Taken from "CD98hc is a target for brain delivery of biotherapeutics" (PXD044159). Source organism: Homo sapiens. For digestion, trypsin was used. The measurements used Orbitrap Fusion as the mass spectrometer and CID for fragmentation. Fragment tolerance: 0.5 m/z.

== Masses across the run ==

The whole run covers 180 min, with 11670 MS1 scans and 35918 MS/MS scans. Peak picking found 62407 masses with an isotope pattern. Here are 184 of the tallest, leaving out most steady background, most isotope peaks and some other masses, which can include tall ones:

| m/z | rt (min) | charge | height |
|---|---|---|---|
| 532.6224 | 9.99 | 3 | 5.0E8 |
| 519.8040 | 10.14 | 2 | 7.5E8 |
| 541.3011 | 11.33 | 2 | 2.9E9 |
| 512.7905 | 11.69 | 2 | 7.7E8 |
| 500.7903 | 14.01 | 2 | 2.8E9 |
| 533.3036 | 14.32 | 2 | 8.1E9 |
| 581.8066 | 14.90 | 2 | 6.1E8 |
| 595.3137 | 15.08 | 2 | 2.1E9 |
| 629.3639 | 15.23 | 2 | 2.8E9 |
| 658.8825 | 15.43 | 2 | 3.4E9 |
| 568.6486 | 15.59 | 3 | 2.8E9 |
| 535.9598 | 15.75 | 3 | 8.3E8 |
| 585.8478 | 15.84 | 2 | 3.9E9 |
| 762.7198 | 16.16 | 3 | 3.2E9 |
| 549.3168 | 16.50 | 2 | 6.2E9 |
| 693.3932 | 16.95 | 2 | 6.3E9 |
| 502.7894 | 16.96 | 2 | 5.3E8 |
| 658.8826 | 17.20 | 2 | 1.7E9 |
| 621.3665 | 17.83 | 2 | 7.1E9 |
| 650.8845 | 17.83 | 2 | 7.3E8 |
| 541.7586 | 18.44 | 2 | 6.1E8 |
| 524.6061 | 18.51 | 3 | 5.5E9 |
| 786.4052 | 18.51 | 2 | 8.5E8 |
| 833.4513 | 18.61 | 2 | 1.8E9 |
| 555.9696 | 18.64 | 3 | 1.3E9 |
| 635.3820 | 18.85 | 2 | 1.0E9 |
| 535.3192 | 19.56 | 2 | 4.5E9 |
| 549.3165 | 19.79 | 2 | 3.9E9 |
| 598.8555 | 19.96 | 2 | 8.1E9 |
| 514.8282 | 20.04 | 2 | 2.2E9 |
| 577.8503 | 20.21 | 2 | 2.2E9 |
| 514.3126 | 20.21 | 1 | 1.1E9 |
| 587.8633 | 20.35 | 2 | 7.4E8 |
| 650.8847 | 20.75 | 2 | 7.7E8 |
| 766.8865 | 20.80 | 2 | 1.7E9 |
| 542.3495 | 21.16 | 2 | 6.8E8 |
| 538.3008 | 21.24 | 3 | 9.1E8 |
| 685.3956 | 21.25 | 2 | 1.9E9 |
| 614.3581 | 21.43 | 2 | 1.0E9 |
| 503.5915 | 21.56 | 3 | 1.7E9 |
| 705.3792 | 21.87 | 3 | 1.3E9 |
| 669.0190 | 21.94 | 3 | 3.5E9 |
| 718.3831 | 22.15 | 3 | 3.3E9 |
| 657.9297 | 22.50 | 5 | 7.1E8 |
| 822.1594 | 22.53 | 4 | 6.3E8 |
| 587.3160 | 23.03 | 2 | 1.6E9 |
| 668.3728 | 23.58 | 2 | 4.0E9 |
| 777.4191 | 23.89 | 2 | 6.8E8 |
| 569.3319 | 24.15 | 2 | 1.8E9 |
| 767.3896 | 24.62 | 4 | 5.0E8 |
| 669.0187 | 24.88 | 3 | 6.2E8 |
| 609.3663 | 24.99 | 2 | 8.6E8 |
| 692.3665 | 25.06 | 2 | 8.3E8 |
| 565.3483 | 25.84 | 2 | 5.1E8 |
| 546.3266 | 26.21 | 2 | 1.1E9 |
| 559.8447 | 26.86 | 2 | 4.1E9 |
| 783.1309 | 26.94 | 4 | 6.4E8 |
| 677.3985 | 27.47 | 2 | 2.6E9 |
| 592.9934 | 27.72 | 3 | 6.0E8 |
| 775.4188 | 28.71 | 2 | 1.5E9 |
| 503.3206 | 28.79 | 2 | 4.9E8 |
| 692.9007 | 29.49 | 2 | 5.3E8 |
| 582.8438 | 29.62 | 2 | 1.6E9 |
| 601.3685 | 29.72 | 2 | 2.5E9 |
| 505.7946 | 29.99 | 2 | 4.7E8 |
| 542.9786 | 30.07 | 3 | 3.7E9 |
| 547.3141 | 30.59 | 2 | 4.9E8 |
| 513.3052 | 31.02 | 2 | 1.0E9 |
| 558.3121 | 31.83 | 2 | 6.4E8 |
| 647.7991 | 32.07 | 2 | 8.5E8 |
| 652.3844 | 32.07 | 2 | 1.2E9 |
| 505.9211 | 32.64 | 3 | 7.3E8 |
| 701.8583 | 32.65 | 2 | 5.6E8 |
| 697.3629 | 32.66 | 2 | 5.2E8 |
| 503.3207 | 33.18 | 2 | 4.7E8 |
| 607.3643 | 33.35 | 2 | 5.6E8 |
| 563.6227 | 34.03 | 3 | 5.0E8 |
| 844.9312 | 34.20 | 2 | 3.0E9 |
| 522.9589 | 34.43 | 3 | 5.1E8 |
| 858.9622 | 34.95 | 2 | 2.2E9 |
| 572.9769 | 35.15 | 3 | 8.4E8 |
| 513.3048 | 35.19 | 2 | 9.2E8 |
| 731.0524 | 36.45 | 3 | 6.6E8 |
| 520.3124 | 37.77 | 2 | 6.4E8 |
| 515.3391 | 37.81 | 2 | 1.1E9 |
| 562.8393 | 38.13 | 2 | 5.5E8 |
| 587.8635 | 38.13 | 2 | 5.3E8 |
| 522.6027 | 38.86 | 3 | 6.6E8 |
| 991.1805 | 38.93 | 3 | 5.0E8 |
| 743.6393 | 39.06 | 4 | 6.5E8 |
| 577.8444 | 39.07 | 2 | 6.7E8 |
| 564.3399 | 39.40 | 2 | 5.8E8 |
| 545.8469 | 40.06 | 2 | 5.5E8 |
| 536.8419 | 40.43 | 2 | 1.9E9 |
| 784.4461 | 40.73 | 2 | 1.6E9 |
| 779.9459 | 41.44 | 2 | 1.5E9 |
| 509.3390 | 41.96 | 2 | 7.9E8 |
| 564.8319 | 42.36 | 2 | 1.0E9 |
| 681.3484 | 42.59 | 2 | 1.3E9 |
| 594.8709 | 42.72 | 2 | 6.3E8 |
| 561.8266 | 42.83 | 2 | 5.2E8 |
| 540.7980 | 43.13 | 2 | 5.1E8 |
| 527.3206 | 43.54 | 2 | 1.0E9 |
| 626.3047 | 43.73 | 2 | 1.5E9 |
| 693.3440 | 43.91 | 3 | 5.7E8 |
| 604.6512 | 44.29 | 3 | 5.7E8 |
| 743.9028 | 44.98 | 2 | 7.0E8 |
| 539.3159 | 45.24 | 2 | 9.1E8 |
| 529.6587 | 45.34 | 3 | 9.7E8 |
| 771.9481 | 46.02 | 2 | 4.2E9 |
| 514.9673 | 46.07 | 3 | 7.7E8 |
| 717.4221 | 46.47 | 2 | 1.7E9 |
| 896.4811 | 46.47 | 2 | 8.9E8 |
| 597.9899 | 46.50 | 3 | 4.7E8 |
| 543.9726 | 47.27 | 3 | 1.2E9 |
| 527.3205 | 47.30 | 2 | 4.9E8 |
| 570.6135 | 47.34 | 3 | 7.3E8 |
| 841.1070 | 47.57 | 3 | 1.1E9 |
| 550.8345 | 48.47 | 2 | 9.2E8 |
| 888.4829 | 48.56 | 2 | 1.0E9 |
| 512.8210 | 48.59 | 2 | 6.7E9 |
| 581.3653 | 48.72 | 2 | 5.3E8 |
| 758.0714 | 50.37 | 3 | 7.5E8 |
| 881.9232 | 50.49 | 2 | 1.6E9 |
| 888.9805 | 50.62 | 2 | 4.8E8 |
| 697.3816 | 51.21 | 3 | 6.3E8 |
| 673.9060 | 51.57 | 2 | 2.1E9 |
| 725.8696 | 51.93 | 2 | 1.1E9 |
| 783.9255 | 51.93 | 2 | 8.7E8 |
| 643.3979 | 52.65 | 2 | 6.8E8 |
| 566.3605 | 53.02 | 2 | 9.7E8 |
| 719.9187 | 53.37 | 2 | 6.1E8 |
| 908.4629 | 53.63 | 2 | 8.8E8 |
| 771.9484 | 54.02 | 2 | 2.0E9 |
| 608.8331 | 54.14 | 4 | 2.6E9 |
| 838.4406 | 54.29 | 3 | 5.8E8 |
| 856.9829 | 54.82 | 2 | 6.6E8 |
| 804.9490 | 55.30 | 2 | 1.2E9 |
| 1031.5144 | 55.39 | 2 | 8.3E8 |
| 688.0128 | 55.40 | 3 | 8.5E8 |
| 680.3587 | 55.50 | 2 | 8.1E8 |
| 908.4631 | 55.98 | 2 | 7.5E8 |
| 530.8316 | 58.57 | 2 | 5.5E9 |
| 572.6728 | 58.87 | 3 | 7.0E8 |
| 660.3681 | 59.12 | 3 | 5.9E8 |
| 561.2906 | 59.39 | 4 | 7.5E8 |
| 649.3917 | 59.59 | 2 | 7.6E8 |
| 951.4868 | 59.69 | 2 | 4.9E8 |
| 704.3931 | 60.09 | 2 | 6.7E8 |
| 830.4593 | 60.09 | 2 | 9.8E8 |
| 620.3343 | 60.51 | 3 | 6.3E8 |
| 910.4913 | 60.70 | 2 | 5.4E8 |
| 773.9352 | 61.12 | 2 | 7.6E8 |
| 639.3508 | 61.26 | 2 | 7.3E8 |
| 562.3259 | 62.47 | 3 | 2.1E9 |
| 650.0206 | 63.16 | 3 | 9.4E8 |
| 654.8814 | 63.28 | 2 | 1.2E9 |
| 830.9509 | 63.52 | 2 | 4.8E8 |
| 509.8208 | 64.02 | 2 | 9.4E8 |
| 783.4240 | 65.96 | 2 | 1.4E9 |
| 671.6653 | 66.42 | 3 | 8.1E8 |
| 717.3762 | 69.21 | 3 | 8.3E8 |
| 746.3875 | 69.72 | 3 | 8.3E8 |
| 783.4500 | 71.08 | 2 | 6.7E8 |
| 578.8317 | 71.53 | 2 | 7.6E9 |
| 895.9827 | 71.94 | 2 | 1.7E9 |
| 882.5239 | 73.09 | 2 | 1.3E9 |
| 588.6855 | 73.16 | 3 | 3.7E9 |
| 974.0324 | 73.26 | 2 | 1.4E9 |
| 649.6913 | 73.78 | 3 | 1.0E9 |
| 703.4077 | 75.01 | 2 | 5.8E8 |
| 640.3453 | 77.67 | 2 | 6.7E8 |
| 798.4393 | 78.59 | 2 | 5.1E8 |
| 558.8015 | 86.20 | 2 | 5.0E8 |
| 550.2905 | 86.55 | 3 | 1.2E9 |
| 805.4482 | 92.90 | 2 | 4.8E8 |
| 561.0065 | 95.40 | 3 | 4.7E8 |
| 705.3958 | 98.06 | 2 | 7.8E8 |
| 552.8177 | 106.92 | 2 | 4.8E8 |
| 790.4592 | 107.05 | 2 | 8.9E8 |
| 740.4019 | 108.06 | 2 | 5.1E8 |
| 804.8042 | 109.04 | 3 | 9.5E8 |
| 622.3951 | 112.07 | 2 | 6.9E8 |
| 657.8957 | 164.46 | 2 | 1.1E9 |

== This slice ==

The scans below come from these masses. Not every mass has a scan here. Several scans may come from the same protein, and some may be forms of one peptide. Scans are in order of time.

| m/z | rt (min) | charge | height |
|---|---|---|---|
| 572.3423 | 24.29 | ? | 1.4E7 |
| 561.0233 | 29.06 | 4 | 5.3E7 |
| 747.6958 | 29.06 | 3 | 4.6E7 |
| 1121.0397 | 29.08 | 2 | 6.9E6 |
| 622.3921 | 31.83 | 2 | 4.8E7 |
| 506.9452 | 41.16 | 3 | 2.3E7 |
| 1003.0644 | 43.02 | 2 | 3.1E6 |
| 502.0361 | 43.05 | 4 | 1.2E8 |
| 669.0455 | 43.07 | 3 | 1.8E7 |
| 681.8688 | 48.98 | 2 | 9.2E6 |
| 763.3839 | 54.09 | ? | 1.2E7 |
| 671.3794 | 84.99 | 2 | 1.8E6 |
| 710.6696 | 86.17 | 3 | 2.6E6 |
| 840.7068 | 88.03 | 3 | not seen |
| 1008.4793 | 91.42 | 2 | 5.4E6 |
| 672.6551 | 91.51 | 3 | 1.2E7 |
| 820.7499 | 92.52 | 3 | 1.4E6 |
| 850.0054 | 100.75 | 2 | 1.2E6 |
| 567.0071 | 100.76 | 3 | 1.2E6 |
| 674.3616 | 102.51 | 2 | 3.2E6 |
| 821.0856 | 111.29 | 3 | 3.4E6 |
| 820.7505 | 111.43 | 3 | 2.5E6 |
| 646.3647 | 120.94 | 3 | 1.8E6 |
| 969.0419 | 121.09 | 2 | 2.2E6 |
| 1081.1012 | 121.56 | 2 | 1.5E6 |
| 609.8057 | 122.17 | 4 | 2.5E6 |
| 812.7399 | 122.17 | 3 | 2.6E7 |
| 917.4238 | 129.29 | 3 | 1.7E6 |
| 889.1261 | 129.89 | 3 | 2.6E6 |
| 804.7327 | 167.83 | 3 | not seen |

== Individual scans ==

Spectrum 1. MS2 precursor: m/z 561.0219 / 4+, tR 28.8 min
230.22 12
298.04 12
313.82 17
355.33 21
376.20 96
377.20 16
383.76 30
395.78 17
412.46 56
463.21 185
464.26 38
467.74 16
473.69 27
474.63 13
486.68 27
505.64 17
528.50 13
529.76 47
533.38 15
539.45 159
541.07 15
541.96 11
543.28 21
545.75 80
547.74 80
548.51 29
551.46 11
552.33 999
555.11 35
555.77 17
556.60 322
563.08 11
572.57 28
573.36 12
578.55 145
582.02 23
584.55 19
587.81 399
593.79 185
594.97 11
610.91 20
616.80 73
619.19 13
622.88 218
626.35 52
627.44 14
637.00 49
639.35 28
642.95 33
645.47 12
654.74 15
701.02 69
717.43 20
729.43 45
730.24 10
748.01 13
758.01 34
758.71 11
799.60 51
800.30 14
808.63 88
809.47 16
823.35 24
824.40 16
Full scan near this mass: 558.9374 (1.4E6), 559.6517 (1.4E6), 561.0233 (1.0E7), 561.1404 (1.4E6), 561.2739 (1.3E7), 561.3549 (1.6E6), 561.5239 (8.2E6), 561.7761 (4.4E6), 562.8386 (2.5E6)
Candidates:
1) C(cam)HAGHLNGVYYQGGTYSK(tmt) - high
From: Fibrinogen gamma chain (FGG, P02679)
Peaks accounted for:
376.20 → y1
377.20 → y1 M+1
463.21 → y2
464.26 → y2 M+1
473.69 → b9^2
539.45 → b15^3
555.11 → b10^2
556.60 → prec-H2O^4
593.79 → b16^3
622.88 → b17^3
626.35 → y3
627.44 → y3 M+1
637.00 → b11^2
701.02 → b12^2
729.43 → b13^2
758.01 → b14^2
808.63 → b15^2
823.35 → y6-H2O
824.40 → y6-H2O M+1

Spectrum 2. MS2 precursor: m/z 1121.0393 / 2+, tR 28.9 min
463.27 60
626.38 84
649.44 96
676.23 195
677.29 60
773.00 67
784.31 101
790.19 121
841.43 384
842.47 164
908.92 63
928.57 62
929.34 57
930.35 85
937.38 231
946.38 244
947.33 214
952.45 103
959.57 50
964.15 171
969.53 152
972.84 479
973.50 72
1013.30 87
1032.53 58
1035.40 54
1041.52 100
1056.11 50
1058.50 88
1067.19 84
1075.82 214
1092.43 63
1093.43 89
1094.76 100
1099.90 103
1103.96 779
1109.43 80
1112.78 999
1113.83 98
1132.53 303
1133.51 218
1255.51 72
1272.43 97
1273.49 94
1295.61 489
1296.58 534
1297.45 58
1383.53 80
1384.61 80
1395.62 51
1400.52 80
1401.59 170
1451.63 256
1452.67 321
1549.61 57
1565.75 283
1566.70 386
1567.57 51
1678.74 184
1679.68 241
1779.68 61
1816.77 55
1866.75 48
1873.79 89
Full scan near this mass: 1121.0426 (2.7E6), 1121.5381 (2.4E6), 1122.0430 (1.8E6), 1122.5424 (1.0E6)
Candidates:
1) C(cam)HAGHLNGVYYQGGTYSK(tmt) - high
From: Fibrinogen gamma chain (FGG, P02679)
Peaks accounted for:
463.27 → y2
626.38 → y3
676.23 → b6
677.29 → b6 M+1
784.31 → y5
790.19 → b7
841.43 → y6
842.47 → y6 M+1
908.92 → y14^2
937.38 → y15^2
946.38 → b9
952.45 → y7-NH3
969.53 → y7
972.84 → y16^2
1041.52 → y17^2
1092.43 → b10-NH3
1109.43 → b10
1132.53 → y8
1133.51 → y8 M+1
1255.51 → b11-NH3
1272.43 → b11
1273.49 → b11 M+1
1295.61 → y9
1383.53 → b12-NH3
1384.61 → b12-NH3 M+1
1400.52 → b12
1451.63 → y11
1565.75 → y12
1678.74 → y13

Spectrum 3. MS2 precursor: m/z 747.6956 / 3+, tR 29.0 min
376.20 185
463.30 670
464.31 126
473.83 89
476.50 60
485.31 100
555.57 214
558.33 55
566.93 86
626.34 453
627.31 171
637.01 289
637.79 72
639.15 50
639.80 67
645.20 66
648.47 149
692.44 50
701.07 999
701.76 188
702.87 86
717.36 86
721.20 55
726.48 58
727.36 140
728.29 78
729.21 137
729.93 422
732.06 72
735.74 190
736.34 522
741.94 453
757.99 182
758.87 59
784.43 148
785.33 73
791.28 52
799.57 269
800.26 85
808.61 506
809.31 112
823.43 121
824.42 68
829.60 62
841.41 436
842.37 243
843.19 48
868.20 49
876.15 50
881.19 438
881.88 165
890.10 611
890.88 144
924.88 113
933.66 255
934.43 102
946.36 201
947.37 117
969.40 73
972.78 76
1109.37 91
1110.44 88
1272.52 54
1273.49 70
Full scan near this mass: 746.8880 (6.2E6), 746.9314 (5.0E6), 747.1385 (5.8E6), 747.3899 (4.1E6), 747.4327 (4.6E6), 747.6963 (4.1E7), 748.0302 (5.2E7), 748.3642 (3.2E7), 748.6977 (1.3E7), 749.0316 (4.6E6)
Same neutral mass as scan 2, at another charge and at about the same time. Recurring here: that scan's b9, b10, b11, y2, y3, y5, y6 and y7.
Candidates:
1) C(cam)HAGHLNGVYYQGGTYSK(tmt) - high
From: Fibrinogen gamma chain (FGG, P02679)
Peaks accounted for:
376.20 → y1
463.30 → y2
464.31 → y2 M+1
473.83 → b9^2
485.31 → y7^2
555.57 → b10^2
566.93 → y8^2
626.34 → y3
627.31 → y3 M+1
637.01 → b11^2
648.47 → y9^2
701.07 → b12^2
717.36 → y11-H2O^2
726.48 → y11^2
727.36 → y4
728.29 → y4 M+1
729.21 → b13^2
741.94 → prec-H2O^3
757.99 → b14^2
784.43 → y5
785.33 → y5 M+1
808.61 → b15^2
823.43 → y6-H2O
841.41 → y6
842.37 → y6 M+1
890.10 → b16^2
924.88 → b17-NH3^2 or b17-H2O^2
933.66 → b17^2
946.36 → b9
947.37 → b9 M+1
969.40 → y7
1109.37 → b10
1272.52 → b11

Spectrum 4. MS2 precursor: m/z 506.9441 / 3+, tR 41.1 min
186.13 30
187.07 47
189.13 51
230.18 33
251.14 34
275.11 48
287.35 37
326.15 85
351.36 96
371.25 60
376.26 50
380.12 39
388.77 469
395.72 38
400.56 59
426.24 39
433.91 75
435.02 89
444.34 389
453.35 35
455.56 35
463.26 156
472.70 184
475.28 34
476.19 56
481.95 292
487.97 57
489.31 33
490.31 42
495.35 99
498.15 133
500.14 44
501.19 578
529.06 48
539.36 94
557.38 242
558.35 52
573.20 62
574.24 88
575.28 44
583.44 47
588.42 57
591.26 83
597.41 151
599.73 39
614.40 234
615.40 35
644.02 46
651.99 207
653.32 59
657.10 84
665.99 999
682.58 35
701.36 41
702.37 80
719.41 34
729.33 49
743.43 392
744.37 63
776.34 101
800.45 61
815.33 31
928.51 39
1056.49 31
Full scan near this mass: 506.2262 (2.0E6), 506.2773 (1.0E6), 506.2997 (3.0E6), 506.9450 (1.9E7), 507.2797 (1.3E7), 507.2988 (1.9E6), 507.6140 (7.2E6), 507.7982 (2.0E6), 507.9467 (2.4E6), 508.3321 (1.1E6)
Candidates:
1) (tmt)-LTIGEGQQHHLG - high
From: Fibrinogen gamma chain (FGG, P02679)
Peaks accounted for:
189.13 → y2
326.15 → y3
388.77 → y7^2
426.24 → b2-H2O
444.34 → b2 or b10^3
453.35 → y8^2
463.26 → y4
472.70 → y9-H2O^2
481.95 → y9^2 or b11^3
501.19 → prec-H2O^3
539.36 → b3-H2O
557.38 → b3
558.35 → b3 M+1
574.24 → y5-NH3
575.28 → y5-NH3 M+1
591.26 → y5
597.41 → b9^2
614.40 → b4
615.40 → b4 M+1
657.10 → b10-H2O^2
665.99 → b10^2
719.41 → y6
743.43 → b5
744.37 → b5 M+1
776.34 → y7
800.45 → b6
928.51 → b7
1056.49 → b8

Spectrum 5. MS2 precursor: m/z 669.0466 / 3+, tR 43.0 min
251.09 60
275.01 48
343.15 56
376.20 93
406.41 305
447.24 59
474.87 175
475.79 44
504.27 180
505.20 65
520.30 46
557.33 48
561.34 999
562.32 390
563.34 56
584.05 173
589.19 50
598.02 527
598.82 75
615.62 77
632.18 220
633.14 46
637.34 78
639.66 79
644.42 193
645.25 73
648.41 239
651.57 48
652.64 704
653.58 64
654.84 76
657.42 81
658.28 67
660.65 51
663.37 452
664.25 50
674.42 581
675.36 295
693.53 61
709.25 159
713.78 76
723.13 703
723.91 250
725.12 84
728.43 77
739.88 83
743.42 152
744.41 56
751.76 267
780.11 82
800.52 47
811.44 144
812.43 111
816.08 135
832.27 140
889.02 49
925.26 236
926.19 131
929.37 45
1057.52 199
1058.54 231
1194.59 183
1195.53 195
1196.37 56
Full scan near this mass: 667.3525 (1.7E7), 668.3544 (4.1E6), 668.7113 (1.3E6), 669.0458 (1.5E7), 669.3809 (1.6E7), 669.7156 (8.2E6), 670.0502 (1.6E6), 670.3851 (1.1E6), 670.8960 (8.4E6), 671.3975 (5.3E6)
Against scan 4, this peptide measures about 486.31 Da heavier. The peaks in common include that scan's b3, b5 and b6. Shifted by that mass, divided by the ion's charge: that scan's y7^2 to 632.18 (y10^2 here).
Candidates:
1) (tmt)-LTIGEGQ(deam)QHHLGGAK(tmt) - medium
2) (tmt)-LTIGEGQQ(deam)HHLGGAK(tmt) - very low
From: Fibrinogen gamma chain (FGG, P02679)
Fragments explained for the first candidate:
343.15 → b1
376.20 → y1
406.41 → y6^2
447.24 → y2
474.87 → y7^2
504.27 → y3
505.20 → y3 M+1
557.33 → b3
561.34 → y4
562.32 → y4 M+1
598.02 → b9^2
632.18 → y10^2
657.42 → y5-NH3 or b10-H2O^2
663.37 → prec-H2O^3
674.42 → y5
675.36 → y5 M+1
723.13 → b11^2
743.42 → b5
744.41 → b5 M+1
751.76 → b12^2
780.11 → b13^2
800.52 → b6
811.44 → y6
832.27 → y14^2
929.37 → b7
1057.52 → b8
1194.59 → b9

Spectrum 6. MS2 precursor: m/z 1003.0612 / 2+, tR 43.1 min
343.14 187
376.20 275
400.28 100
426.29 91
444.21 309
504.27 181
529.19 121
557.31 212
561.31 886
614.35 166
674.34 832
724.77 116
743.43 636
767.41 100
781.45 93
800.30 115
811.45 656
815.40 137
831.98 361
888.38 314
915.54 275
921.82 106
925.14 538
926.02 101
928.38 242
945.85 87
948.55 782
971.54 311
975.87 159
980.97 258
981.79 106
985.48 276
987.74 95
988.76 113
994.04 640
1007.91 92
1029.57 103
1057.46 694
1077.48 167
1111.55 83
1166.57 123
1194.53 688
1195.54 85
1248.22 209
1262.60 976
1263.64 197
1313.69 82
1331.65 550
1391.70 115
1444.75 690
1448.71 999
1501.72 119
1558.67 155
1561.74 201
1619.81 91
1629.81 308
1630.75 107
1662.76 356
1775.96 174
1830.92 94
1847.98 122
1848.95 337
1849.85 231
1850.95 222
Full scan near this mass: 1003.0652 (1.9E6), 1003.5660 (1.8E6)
Relative to scan 4, the neutral mass is about 486.30 Da heavier. Recurring here: scan 4's b3, b4, b5, b6 and b7. Moved by the same mass: that scan's y5 to 1077.48 (y8 here), y7 to 1262.60 (y10 here).
Candidates:
1) (tmt)-LTIGEGQQ(deam)HHLGGAK(tmt) - high
From: Fibrinogen gamma chain (FGG, P02679)
Peaks accounted for:
343.14 → b1
376.20 → y1
426.29 → b2-H2O
444.21 → b2
504.27 → y3
557.31 → b3
561.31 → y4
614.35 → b4
674.34 → y5
724.77 → y12^2
743.43 → b5
781.45 → y13^2
800.30 → b6
811.45 → y6
815.40 → b14^2
831.98 → y14^2
928.38 → b7
948.55 → y7
994.04 → prec-H2O^2
1029.57 → a8
1057.46 → b8
1077.48 → y8
1166.57 → a9
1194.53 → b9
1195.54 → b9 M+1
1262.60 → y10
1263.64 → y10 M+1
1313.69 → b10-H2O
1331.65 → b10
1391.70 → y11
1444.75 → b11
1448.71 → y12
1501.72 → b12
1558.67 → b13
1561.74 → y13
1629.81 → b14
1630.75 → b14 M+1
1662.76 → y14

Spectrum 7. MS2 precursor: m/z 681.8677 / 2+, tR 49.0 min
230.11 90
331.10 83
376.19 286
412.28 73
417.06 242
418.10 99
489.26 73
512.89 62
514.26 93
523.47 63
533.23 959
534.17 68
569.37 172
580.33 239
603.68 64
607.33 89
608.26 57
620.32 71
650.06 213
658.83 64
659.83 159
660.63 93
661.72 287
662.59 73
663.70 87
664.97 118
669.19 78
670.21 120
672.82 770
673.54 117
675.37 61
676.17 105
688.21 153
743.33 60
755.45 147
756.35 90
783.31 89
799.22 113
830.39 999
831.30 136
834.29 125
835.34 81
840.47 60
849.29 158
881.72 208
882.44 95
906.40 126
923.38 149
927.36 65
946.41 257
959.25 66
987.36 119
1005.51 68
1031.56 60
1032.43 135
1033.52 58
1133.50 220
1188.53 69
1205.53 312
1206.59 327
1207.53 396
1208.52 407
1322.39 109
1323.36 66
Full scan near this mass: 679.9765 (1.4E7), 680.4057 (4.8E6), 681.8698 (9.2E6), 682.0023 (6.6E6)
Candidates:
1) (tmt)-TSDSYGFK(tmt) - high
From: Receptor-type tyrosine-protein phosphatase kappa (PTPRK, Q15262)
Peaks accounted for:
331.10 → b1
376.19 → y1
523.47 → y2
533.23 → b3
534.17 → b3 M+1
580.33 → y3
620.32 → b4
672.82 → prec-H2O^2
743.33 → y4
783.31 → b5
830.39 → y5
831.30 → y5 M+1
840.47 → b6
927.36 → y6-H2O
987.36 → b7
1032.43 → y7
1033.52 → y7 M+1

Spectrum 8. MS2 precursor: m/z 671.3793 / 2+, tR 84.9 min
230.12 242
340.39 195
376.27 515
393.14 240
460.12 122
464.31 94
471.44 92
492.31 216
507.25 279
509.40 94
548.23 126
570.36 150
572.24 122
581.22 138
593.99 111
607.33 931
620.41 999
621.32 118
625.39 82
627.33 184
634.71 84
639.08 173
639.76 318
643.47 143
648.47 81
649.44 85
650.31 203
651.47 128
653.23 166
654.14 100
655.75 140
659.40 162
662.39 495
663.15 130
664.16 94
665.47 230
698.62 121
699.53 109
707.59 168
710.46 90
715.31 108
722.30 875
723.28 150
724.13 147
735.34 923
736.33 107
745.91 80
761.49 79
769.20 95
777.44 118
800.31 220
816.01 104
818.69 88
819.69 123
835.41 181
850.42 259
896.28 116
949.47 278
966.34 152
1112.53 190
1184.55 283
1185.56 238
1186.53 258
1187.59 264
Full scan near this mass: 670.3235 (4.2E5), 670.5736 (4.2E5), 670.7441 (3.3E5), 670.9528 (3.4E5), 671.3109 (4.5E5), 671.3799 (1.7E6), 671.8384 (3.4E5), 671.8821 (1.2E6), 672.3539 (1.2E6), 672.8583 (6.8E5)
Candidates:
1) (tmt)-YVDDIMK(tmt) - high
From: ELMO domain-containing protein 2 (ELMOD2, Q8IZ81)
Peaks accounted for:
376.27 → y1
393.14 → b1
464.31 → a2
492.31 → b2
507.25 → y2
607.33 → b3
620.41 → y3
621.32 → y3 M+1
662.39 → prec-H2O^2
722.30 → b4
723.28 → b4 M+1
735.34 → y4
736.33 → y4 M+1
835.41 → b5
850.42 → y5
949.47 → y6

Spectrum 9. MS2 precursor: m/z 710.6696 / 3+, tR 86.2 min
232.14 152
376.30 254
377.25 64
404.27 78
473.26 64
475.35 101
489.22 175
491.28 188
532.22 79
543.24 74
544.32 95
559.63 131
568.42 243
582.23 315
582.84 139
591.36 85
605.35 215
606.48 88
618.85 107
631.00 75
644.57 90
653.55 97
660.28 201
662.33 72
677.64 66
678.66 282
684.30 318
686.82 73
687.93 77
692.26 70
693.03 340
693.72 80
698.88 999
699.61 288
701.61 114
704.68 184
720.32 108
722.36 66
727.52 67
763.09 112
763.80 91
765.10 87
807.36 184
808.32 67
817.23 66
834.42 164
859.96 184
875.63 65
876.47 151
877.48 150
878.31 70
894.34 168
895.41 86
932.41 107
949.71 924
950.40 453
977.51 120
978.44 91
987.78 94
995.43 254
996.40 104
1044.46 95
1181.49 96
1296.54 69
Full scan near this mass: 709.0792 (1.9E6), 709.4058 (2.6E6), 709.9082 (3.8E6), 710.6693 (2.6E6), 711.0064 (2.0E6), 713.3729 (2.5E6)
Candidates:
1) (tmt)-NGMQFSTWDNDNDK(tmt) - high
From: Fibrinogen gamma chain (FGG, P02679)
Peaks accounted for:
376.30 → y1
377.25 → y1 M+1
404.27 → b5^2
473.26 → y2-H2O
475.35 → y6^2
489.22 → b7-H2O^2
491.28 → y2
532.22 → b3
568.42 → y7^2
582.23 → b8-H2O^2
591.36 → b8^2
605.35 → y3
606.48 → y3 M+1
618.85 → y8^2
660.28 → b4
662.33 → y9^2
704.68 → prec-H2O^3
720.32 → y4
763.80 → b11^2
807.36 → b5
808.32 → b5 M+1
834.42 → y5
876.47 → b6-H2O
894.34 → b6 or y13^2
932.41 → y6-NH3
995.43 → b7
996.40 → b7 M+1
1181.49 → b8
1296.54 → b9

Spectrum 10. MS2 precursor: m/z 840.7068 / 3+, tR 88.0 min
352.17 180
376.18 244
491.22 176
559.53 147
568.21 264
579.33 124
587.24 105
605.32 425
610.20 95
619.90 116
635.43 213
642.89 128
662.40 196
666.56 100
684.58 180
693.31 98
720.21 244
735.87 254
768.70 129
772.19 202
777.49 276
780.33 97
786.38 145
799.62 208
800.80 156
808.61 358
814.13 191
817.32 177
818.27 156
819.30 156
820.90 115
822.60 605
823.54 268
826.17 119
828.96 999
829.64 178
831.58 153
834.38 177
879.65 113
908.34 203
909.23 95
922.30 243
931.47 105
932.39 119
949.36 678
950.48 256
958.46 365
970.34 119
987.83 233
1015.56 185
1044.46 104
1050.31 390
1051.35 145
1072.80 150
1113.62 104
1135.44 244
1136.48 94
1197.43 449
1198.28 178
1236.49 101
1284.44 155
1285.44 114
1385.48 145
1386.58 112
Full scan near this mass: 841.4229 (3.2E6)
Compared with scan 9, this peptide measures about 390.11 Da heavier. The peaks in common include that scan's y1, y2, y3, y4, y5, y7^2 and y9^2. Shifted by that mass, divided by the ion's charge: scan 9's b3 to 922.30 (b8 here), b4 to 1050.31 (b9 here), b5 to 1197.43 (b10 here), b7 to 1385.48 (b12 here), b8^2 to 786.38 (b13^2 here).
Candidates:
1) FFTSHNGMQFSTWDNDNDK(tmt) - high
From: Fibrinogen gamma chain (FGG, P02679)
Peaks accounted for:
376.18 → y1
491.22 → y2
568.21 → y7^2
587.24 → y3-H2O
605.32 → y3
642.89 → b11^2
662.40 → y9^2
693.31 → b12^2
720.21 → y4
735.87 → y10^2
786.38 → b13^2
817.32 → y5-NH3
834.38 → y5
922.30 → b8
949.36 → y6
950.48 → y6 M+1
958.46 → b16^2
1015.56 → b17^2
1050.31 → b9
1051.35 → b9 M+1
1072.80 → b18^2
1113.62 → y17^2
1135.44 → y7
1136.48 → y7 M+1
1197.43 → b10
1198.28 → b10 M+1
1236.49 → y8
1284.44 → b11
1285.44 → b11 M+1
1385.48 → b12
1386.58 → b12 M+1

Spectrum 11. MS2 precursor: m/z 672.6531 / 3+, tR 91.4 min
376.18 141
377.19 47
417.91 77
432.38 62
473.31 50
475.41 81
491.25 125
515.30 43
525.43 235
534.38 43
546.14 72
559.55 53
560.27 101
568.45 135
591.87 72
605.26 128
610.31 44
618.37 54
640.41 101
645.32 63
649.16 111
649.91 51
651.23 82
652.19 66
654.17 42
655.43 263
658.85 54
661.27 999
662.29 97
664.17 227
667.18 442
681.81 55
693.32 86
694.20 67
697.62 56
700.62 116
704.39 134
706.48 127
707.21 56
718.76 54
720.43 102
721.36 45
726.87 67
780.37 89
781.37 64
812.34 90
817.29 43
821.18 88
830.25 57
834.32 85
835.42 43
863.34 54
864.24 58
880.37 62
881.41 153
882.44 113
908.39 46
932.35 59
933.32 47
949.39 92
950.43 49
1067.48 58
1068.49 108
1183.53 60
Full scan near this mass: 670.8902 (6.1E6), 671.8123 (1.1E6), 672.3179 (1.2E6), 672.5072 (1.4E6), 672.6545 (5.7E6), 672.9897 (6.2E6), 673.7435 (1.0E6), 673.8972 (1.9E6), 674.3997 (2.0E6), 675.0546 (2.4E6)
Relative to scan 9, this peptide measures about 114.05 Da lighter. Shared peaks include scan 9's y1, y2, y3, y4, y5, y6^2 and y7^2. Shifted by that mass, divided by the ion's charge: that scan's b5 to 693.32 (b4 here), b7 to 881.41 (b6 here), b8 to 1067.48 (b7 here), b8^2 to 534.38 (b7^2 here), b11^2 to 706.48 (b10^2 here).
Candidates:
1) (tmt)-GMQFSTWDNDNDK(tmt) - high
From: Fibrinogen gamma chain (FGG, P02679)
Peaks accounted for:
376.18 → y1
377.19 → y1 M+1
473.31 → y2-H2O
475.41 → y6^2
491.25 → y2
525.43 → b7-H2O^2
534.38 → b7^2
568.45 → y7^2
591.87 → b8^2
605.26 → y3
649.16 → b9^2
693.32 → b4
706.48 → b10^2
720.43 → y4
721.36 → y4 M+1
780.37 → b5
821.18 → b12^2
834.32 → y5
835.42 → y5 M+1
863.34 → b6-H2O
881.41 → b6
932.35 → y6-NH3
949.39 → y6
950.43 → y6 M+1
1067.48 → b7

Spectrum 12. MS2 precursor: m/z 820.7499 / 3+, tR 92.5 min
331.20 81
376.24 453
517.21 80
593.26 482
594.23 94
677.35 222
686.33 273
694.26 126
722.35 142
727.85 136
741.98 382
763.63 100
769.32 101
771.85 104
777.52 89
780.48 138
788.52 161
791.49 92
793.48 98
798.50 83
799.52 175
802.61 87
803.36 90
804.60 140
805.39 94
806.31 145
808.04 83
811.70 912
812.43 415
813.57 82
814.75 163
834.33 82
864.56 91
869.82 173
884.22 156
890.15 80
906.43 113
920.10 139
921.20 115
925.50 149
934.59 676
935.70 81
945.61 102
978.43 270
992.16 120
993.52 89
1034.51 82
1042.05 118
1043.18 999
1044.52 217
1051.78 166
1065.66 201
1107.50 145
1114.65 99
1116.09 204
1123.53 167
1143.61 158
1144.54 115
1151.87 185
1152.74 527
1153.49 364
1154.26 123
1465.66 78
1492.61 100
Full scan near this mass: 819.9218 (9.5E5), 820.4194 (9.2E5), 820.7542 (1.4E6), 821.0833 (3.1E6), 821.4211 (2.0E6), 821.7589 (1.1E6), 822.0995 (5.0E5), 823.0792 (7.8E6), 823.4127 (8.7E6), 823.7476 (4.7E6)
Candidates:
1) (tmt)-TFDEIASGFRQ(deam)GGASQSDK(tmt) - high
From: Solute carrier family 2, facilitated glucose transporter member 1 (SLC2A1, P11166)
Peaks accounted for:
331.20 → b1
376.24 → y1
593.26 → b3
594.23 → b3 M+1
677.35 → b10^2
722.35 → b4
741.98 → b11^2
793.48 → y5
814.75 → prec-H2O^3
834.33 → b14^2
864.56 → y6
869.82 → y15^2
906.43 → b6
934.59 → y16^2
978.43 → y8
992.16 → y17^2
993.52 → b7
1043.18 → b18^2
1065.66 → y18^2
1107.50 → y9
1465.66 → b11-NH3

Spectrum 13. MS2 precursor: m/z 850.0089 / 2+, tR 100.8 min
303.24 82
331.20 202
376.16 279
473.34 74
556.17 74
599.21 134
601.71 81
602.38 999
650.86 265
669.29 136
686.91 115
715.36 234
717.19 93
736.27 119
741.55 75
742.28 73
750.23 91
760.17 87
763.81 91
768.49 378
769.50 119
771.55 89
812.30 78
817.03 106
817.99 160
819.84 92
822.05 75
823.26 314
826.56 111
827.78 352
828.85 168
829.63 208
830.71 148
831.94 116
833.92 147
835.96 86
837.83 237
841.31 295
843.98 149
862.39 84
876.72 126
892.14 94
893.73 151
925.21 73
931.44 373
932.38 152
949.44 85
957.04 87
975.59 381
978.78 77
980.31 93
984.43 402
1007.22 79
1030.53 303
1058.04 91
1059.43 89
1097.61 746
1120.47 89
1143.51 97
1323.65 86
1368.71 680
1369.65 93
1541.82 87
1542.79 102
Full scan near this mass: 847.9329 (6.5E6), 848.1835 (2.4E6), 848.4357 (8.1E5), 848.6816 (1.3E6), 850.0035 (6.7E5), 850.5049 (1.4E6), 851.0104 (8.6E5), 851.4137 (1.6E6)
Candidates:
1) (tmt)-TPQLVSEIPEK(tmt) - high
From: X-linked retinitis pigmentosa GTPase regulator (RPGR, Q92834)
Peaks accounted for:
303.24 → a1
331.20 → b1
376.16 → y1
556.17 → b3
602.38 → y3
669.29 → b4
715.36 → y4
768.49 → b5
769.50 → b5 M+1
931.44 → y6
932.38 → y6 M+1
984.43 → b7
1030.53 → y7
1097.61 → b8
1143.51 → y8
1323.65 → b10
1368.71 → y10
1369.65 → y10 M+1

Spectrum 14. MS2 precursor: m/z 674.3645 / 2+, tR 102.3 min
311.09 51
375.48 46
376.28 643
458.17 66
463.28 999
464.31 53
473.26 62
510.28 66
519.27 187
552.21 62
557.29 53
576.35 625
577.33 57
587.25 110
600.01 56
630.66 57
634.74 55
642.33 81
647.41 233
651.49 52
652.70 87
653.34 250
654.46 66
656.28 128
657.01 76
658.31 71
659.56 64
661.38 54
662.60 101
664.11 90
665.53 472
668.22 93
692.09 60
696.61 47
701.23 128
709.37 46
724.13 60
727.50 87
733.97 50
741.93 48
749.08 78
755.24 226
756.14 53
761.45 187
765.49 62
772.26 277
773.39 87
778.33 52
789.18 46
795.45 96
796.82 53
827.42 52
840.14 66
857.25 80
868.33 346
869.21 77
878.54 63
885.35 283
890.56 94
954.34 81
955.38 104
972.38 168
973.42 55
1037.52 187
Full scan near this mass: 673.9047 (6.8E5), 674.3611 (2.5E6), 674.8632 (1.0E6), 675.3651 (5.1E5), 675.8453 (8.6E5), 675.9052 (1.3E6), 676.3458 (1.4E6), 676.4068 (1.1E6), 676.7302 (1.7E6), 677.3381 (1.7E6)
Candidates:
1) FYFENALSK(tmt) - high
From: Calcium/calmodulin-dependent protein kinase type II subunit delta (CAMK2D, Q13557)
Peaks accounted for:
311.09 → b2
376.28 → y1
458.17 → b3
463.28 → y2
464.31 → y2 M+1
519.27 → y7^2
576.35 → y3
577.33 → y3 M+1
587.25 → b4
647.41 → y4
665.53 → prec-H2O^2
701.23 → b5
755.24 → b6-NH3
756.14 → b6-NH3 M+1
761.45 → y5
772.26 → b6
773.39 → b6 M+1
868.33 → b7-NH3
869.21 → b7-NH3 M+1
885.35 → b7
890.56 → y6
954.34 → b8-H2O
955.38 → b8-NH3
972.38 → b8
973.42 → b8 M+1
1037.52 → y7

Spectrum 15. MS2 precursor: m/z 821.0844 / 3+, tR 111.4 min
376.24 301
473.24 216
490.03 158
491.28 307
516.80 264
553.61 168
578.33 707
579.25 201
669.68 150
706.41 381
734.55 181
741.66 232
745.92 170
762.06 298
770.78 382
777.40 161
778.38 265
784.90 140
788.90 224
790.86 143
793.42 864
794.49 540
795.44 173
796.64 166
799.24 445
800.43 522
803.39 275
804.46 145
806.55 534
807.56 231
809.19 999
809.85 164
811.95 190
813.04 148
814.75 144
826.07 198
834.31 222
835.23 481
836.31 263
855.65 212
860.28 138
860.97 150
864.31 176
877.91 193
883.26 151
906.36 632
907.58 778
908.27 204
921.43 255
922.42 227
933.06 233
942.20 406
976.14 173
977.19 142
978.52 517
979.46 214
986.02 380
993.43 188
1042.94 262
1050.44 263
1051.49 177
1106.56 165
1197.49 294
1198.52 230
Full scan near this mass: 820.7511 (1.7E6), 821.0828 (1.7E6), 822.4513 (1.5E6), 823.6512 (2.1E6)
Candidates:
1) (tmt)-TFDEIASGFRQ(deam)GGASQSDK(tmt) with an M+1 precursor - fairly high
From: Solute carrier family 2, facilitated glucose transporter member 1 (SLC2A1, P11166)
Peaks accounted for:
376.24 → y1
473.24 → y2-H2O
491.28 → y2
578.33 → y3
579.25 → y3 M+1
706.41 → y4
734.55 → y12^2
770.78 → b12^2
778.38 → y13^2
793.42 → y5
794.49 → y5 M+1
799.24 → b13^2
814.75 → prec-H2O^3
834.31 → b14^2
864.31 → y6
877.91 → b15^2
906.36 → b6
921.43 → y7
933.06 → b16-H2O^2
942.20 → b16^2
978.52 → y8
979.46 → y8 M+1
993.43 → b7
1042.94 → b18^2
1050.44 → b8
1051.49 → b8 M+1
1197.49 → b9
1198.52 → b9 M+1

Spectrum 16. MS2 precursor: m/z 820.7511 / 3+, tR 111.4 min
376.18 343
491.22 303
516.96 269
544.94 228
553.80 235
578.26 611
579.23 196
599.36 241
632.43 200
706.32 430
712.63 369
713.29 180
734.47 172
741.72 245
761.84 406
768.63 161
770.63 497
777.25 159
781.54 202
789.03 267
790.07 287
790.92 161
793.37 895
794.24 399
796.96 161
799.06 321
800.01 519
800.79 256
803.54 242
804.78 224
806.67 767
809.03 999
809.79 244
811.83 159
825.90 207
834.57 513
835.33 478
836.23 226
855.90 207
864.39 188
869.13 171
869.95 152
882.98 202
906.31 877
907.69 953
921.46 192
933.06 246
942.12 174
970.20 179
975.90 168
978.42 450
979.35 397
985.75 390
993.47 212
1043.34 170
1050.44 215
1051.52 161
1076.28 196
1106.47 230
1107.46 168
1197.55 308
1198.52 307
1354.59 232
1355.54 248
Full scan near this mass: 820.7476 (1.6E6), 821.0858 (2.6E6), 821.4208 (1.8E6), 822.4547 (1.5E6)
The same precursor as scan 12, but 19 min later. A modification may sit on another residue here, which would move the fragments between the two sites. Shared peaks include that scan's b6, b7, b11^2, b14^2, y1, y5, y6 and y8.
Candidates:
1) (tmt)-TFDEIASGFR(cit)QGGASQSDK(tmt) - fairly high
From: Solute carrier family 2, facilitated glucose transporter member 1 (SLC2A1, P11166)
Peaks accounted for:
376.18 → y1
491.22 → y2
553.80 → y9^2
578.26 → y3
579.23 → y3 M+1
599.36 → b9^2
632.43 → y10^2
706.32 → y4
734.47 → y12^2
741.72 → b11^2
770.63 → b12^2
793.37 → y5
794.24 → y5 M+1
799.06 → b13^2
834.57 → b14^2
864.39 → y6
906.31 → b6
921.46 → y7
933.06 → b16-H2O^2
942.12 → b16^2
978.42 → y8
985.75 → b17^2
993.47 → b7
1050.44 → b8
1051.52 → b8 M+1
1106.47 → y9
1107.46 → y9 M+1
1197.55 → b9
1354.59 → b10

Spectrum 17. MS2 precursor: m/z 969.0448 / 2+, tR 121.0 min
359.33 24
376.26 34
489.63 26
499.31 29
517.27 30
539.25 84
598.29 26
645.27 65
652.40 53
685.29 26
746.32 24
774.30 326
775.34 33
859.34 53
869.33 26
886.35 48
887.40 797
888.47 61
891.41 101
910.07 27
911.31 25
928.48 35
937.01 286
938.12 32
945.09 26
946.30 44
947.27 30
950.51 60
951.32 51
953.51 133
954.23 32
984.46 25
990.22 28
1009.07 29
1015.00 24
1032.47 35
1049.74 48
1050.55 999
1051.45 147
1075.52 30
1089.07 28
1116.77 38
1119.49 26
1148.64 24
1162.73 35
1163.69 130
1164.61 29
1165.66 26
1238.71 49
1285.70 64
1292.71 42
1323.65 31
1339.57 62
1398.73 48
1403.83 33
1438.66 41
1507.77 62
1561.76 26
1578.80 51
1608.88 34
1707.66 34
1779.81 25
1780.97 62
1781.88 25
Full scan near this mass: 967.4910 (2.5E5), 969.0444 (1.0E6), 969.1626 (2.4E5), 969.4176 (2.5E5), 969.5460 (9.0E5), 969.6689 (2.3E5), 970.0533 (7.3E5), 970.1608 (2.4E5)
Candidates:
1) (tmt)-EASQELPPGFLYK(tmt) - high
From: Amphiphysin (AMPH, P49418)
Peaks accounted for:
376.26 → y1
499.31 → b3-H2O
517.27 → b3
539.25 → y2
645.27 → b4
652.40 → y3
746.32 → a5
774.30 → b5
775.34 → b5 M+1
869.33 → b6-H2O
887.40 → b6
888.47 → b6 M+1
953.51 → y6
984.46 → b7
1050.55 → y7
1051.45 → y7 M+1
1163.69 → y8
1164.61 → y8 M+1
1285.70 → b10
1292.71 → y9
1398.73 → b11
1507.77 → y11
1578.80 → y12

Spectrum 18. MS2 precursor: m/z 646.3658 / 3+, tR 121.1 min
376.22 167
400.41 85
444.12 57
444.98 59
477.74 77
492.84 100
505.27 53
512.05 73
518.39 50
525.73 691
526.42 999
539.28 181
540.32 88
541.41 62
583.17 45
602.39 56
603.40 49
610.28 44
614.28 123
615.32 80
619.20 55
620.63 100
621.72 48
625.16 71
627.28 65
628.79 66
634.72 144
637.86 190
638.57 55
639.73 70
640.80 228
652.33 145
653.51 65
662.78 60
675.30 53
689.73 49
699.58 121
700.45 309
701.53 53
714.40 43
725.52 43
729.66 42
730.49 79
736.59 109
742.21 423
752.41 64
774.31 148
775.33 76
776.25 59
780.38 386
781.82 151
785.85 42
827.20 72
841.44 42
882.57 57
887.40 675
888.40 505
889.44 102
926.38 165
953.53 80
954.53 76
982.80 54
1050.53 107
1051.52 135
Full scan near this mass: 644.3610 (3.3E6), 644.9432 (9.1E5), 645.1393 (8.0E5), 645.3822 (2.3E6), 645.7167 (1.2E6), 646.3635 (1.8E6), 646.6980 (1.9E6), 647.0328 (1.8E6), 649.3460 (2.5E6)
Same neutral mass as scan 17, at another charge and at about the same time. Shared peaks include that scan's b5, b6, y1, y2, y3, y6 and y7.
Candidates:
1) (tmt)-EASQELPPGFLYK(tmt) - high
From: Amphiphysin (AMPH, P49418)
Peaks accounted for:
376.22 → y1
400.41 → y4^2
492.84 → b7^2
525.73 → y7^2
539.28 → y2
540.32 → y2 M+1
627.28 → b4-H2O
637.86 → y9-H2O^2
652.33 → y3
653.51 → y3 M+1
774.31 → b5
775.33 → b5 M+1
887.40 → b6
953.53 → y6
1050.53 → y7

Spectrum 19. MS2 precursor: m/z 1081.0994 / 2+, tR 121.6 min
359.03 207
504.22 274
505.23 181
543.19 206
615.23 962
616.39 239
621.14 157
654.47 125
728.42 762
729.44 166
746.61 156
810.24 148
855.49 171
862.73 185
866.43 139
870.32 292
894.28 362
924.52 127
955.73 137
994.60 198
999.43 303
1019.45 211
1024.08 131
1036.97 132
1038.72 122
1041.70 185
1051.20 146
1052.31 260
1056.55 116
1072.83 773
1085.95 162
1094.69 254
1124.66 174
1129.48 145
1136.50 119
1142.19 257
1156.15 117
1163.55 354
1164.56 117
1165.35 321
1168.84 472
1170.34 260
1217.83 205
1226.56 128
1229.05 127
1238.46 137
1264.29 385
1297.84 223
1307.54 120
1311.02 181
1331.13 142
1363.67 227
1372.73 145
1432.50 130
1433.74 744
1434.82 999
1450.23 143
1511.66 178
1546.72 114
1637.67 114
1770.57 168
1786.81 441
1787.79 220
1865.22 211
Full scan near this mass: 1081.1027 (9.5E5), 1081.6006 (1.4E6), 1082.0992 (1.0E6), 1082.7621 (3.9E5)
Candidates:
1) (tmt)-EQQLPVNEETLFQK(tmt) - high
From: Pogo transposable element with ZNF domain (POGZ, Q7Z3K3)
Peaks accounted for:
359.03 → b1
504.22 → y2
615.23 → b3
616.39 → b3 M+1
728.42 → b4
729.44 → b4 M+1
924.52 → b6
994.60 → y6
1072.83 → prec-NH3^2
1433.74 → y10
1546.72 → y11

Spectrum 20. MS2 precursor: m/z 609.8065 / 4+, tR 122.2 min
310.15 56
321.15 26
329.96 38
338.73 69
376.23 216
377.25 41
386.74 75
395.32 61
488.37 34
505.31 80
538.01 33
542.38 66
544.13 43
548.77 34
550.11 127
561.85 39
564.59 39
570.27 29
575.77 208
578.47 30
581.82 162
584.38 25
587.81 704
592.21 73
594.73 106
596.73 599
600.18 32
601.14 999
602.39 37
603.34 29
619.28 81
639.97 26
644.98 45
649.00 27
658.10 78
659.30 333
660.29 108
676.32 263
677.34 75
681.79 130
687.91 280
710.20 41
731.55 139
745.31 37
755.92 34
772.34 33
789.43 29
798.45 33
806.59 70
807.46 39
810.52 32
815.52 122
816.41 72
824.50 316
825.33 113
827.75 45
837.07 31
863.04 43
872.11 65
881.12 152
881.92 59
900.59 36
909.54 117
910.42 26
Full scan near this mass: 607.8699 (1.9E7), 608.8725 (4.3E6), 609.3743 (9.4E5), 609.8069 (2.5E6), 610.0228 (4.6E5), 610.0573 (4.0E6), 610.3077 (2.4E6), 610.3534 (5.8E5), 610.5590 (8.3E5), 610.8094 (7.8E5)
Candidates:
1) EGFGHLSPTGTTEFWLGNEK(tmt) - high
From: Fibrinogen gamma chain (FGG, P02679)
Peaks accounted for:
376.23 → y1
377.25 → y1 M+1
505.31 → y2
619.28 → y3
659.30 → y4-NH3
660.29 → y4-NH3 M+1
676.32 → y4
677.34 → y4 M+1
731.55 → b14^2
755.92 → y11^2
789.43 → y5
815.52 → b15-H2O^2
824.50 → b15^2
881.12 → b16^2
909.54 → b17^2

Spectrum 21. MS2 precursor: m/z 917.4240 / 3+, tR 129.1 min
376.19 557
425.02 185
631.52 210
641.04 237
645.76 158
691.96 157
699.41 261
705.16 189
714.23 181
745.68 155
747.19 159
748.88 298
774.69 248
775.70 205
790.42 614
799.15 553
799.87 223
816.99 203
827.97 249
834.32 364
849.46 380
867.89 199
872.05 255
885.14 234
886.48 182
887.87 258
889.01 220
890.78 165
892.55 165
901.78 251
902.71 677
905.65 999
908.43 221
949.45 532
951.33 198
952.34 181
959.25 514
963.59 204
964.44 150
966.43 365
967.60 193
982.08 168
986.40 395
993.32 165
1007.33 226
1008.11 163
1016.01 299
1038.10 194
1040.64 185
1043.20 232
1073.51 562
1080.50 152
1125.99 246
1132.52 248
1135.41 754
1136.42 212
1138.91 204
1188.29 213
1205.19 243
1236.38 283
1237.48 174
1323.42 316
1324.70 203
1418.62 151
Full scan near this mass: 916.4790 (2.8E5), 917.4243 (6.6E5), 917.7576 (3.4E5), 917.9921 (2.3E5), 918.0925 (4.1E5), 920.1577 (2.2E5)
Compared with scan 10, the neutral mass is about 230.15 Da heavier. Recurring here: that scan's y1, y5, y6, y7 and y8. Moved by the same mass, divided by the ion's charge: scan 10's b13^2 to 901.78, b16^2 to 1073.51, b18^2 to 1188.29.
Candidates:
1) (tmt)-FFTSHN(deam)GMQFSTWDNDNDK(tmt) - fairly high
From: Fibrinogen gamma chain (FGG, P02679)
Peaks accounted for:
376.19 → y1
641.04 → b9^2
714.23 → b10^2
748.88 → b11-H2O^2
834.32 → y5
849.46 → b5
892.55 → b13-H2O^2
901.78 → b13^2
949.45 → y6
951.33 → y14^2
959.25 → b14^2
1016.01 → b15^2
1073.51 → b16^2
1135.41 → y7
1136.42 → y7 M+1
1188.29 → b18^2
1236.38 → y8
1237.48 → y8 M+1
1323.42 → y9

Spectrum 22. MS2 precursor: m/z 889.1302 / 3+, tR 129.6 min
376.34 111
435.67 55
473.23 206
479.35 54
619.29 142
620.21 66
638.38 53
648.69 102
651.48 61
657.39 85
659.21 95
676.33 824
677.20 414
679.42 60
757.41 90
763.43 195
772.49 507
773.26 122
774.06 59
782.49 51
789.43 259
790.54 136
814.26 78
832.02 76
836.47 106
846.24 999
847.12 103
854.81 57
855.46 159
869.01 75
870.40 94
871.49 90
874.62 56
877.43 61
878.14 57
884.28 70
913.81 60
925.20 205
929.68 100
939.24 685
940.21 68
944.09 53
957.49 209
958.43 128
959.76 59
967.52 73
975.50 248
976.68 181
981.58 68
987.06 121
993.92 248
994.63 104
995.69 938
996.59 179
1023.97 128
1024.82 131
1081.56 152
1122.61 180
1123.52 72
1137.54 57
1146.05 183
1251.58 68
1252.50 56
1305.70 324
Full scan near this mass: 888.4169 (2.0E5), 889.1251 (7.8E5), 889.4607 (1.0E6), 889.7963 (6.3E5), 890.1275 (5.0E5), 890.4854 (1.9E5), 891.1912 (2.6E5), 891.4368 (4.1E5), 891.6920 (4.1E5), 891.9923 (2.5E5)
Against scan 20, this peptide measures about 229.17 Da heavier. Recurring here: that scan's y1, y3, y4 and y5. Shifted by that mass, divided by the ion's charge: scan 20's b14^2 to 846.24, b15^2 to 939.24, b16^2 to 995.69.
Candidates:
1) (tmt)-EGFGHLSPTGTTEFWLGNEK(tmt) - high
From: Fibrinogen gamma chain (FGG, P02679)
Peaks accounted for:
376.34 → y1
435.67 → b6^2
619.29 → y3
657.39 → b11^2
676.33 → y4
677.20 → y4 M+1
757.41 → b5
763.43 → b13-H2O^2
772.49 → b13^2
789.43 → y5
790.54 → y5 M+1
846.24 → b14^2
854.81 → y13^2
870.40 → b6
939.24 → b15^2
957.49 → b7
958.43 → b7 M+1
975.50 → y6
976.68 → y6 M+1
995.69 → b16^2
1023.97 → b17^2 or y16^2
1122.61 → y7
1123.52 → y7 M+1
1137.54 → b9-H2O
1251.58 → y8
1252.50 → y8 M+1

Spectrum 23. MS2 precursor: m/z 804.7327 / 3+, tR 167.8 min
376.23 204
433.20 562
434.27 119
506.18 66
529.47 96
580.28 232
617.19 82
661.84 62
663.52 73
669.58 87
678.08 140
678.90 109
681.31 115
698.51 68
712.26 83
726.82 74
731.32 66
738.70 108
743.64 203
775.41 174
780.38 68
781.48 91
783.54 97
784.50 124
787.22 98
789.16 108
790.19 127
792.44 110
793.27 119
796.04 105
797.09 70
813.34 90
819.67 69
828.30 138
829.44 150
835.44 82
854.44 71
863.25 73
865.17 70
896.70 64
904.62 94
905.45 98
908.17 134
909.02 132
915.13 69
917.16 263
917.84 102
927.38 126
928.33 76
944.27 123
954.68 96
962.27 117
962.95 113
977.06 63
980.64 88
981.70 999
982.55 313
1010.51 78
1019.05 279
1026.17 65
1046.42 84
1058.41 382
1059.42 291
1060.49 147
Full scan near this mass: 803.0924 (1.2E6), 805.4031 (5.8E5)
Candidates:
1) (ac)-MREPEELMPDSGAVFTFGK(tmt) - high
From: X-linked retinitis pigmentosa GTPase regulator (RPGR, Q92834)
Peaks accounted for:
376.23 → y1
433.20 → y2
434.27 → y2 M+1
580.28 → y3
678.08 → y11^2
681.31 → y4
743.64 → y12^2 or b13^2
793.27 → b14^2
828.30 → y5
917.16 → b16^2
927.38 → b7 or y6
981.70 → b17-H2O^2 or b17-NH3^2
1019.05 → b18^2
1058.41 → b8
1059.42 → b8 M+1

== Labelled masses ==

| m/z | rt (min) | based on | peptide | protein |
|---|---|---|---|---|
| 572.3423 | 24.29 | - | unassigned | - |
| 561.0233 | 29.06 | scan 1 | C(cam)HAGHLNGVYYQGGTYSK(tmt) | FGG |
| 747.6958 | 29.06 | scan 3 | C(cam)HAGHLNGVYYQGGTYSK(tmt) | FGG |
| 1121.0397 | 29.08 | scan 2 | C(cam)HAGHLNGVYYQGGTYSK(tmt) | FGG |
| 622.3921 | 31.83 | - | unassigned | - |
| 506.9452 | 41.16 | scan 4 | (tmt)-LTIGEGQQHHLG | FGG |
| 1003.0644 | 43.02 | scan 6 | (tmt)-LTIGEGQQ(deam)HHLGGAK(tmt) | FGG |
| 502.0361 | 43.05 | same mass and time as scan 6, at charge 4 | (tmt)-LTIGEGQQ(deam)HHLGGAK(tmt) | FGG |
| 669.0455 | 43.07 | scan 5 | (tmt)-LTIGEGQ(deam)QHHLGGAK(tmt) (site uncertain) | FGG |
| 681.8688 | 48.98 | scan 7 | (tmt)-TSDSYGFK(tmt) | PTPRK |
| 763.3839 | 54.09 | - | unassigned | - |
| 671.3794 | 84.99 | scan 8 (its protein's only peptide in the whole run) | (tmt)-YVDDIMK(tmt) | ELMOD2 (rests on one peptide) |
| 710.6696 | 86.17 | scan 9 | (tmt)-NGMQFSTWDNDNDK(tmt) | FGG |
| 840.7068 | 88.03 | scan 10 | FFTSHNGMQFSTWDNDNDK(tmt) | FGG |
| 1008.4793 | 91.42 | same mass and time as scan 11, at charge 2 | (tmt)-GMQFSTWDNDNDK(tmt) | FGG |
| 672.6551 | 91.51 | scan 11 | (tmt)-GMQFSTWDNDNDK(tmt) | FGG |
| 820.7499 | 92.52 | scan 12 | (tmt)-TFDEIASGFRQ(deam)GGASQSDK(tmt) | SLC2A1 |
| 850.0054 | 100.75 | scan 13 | (tmt)-TPQLVSEIPEK(tmt) | RPGR |
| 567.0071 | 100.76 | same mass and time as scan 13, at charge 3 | (tmt)-TPQLVSEIPEK(tmt) | RPGR |
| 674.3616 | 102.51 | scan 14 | FYFENALSK(tmt) | CAMK2D |
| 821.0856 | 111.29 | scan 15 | (tmt)-TFDEIASGFRQ(deam)GGASQSDK(tmt) with an M+1 precursor | SLC2A1 |
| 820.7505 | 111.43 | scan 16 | (tmt)-TFDEIASGFR(cit)QGGASQSDK(tmt) | SLC2A1 |
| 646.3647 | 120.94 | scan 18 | (tmt)-EASQELPPGFLYK(tmt) | AMPH |
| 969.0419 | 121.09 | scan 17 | (tmt)-EASQELPPGFLYK(tmt) | AMPH |
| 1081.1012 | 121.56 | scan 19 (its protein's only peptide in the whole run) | (tmt)-EQQLPVNEETLFQK(tmt) | POGZ (rests on one peptide) |
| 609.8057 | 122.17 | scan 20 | EGFGHLSPTGTTEFWLGNEK(tmt) | FGG |
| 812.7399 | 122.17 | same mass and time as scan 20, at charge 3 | EGFGHLSPTGTTEFWLGNEK(tmt) | FGG |
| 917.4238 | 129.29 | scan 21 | (tmt)-FFTSHN(deam)GMQFSTWDNDNDK(tmt) | FGG |
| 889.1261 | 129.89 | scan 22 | (tmt)-EGFGHLSPTGTTEFWLGNEK(tmt) | FGG |
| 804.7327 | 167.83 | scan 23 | (ac)-MREPEELMPDSGAVFTFGK(tmt) | RPGR |

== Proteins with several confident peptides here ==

- Scans 1, 2, 3, 4, 5, 6, 9, 10, 11, 20, 21 and 22: 7 peptides of Fibrinogen gamma chain (FGG, P02679). These scans cover residues 239-258, 329-347, 365-382 and 418-432 of its 453 residues.
- Scans 13 and 23: 2 peptides of X-linked retinitis pigmentosa GTPase regulator (RPGR, Q92834). These scans cover residues 1-19 and 234-244 of its 1020 residues.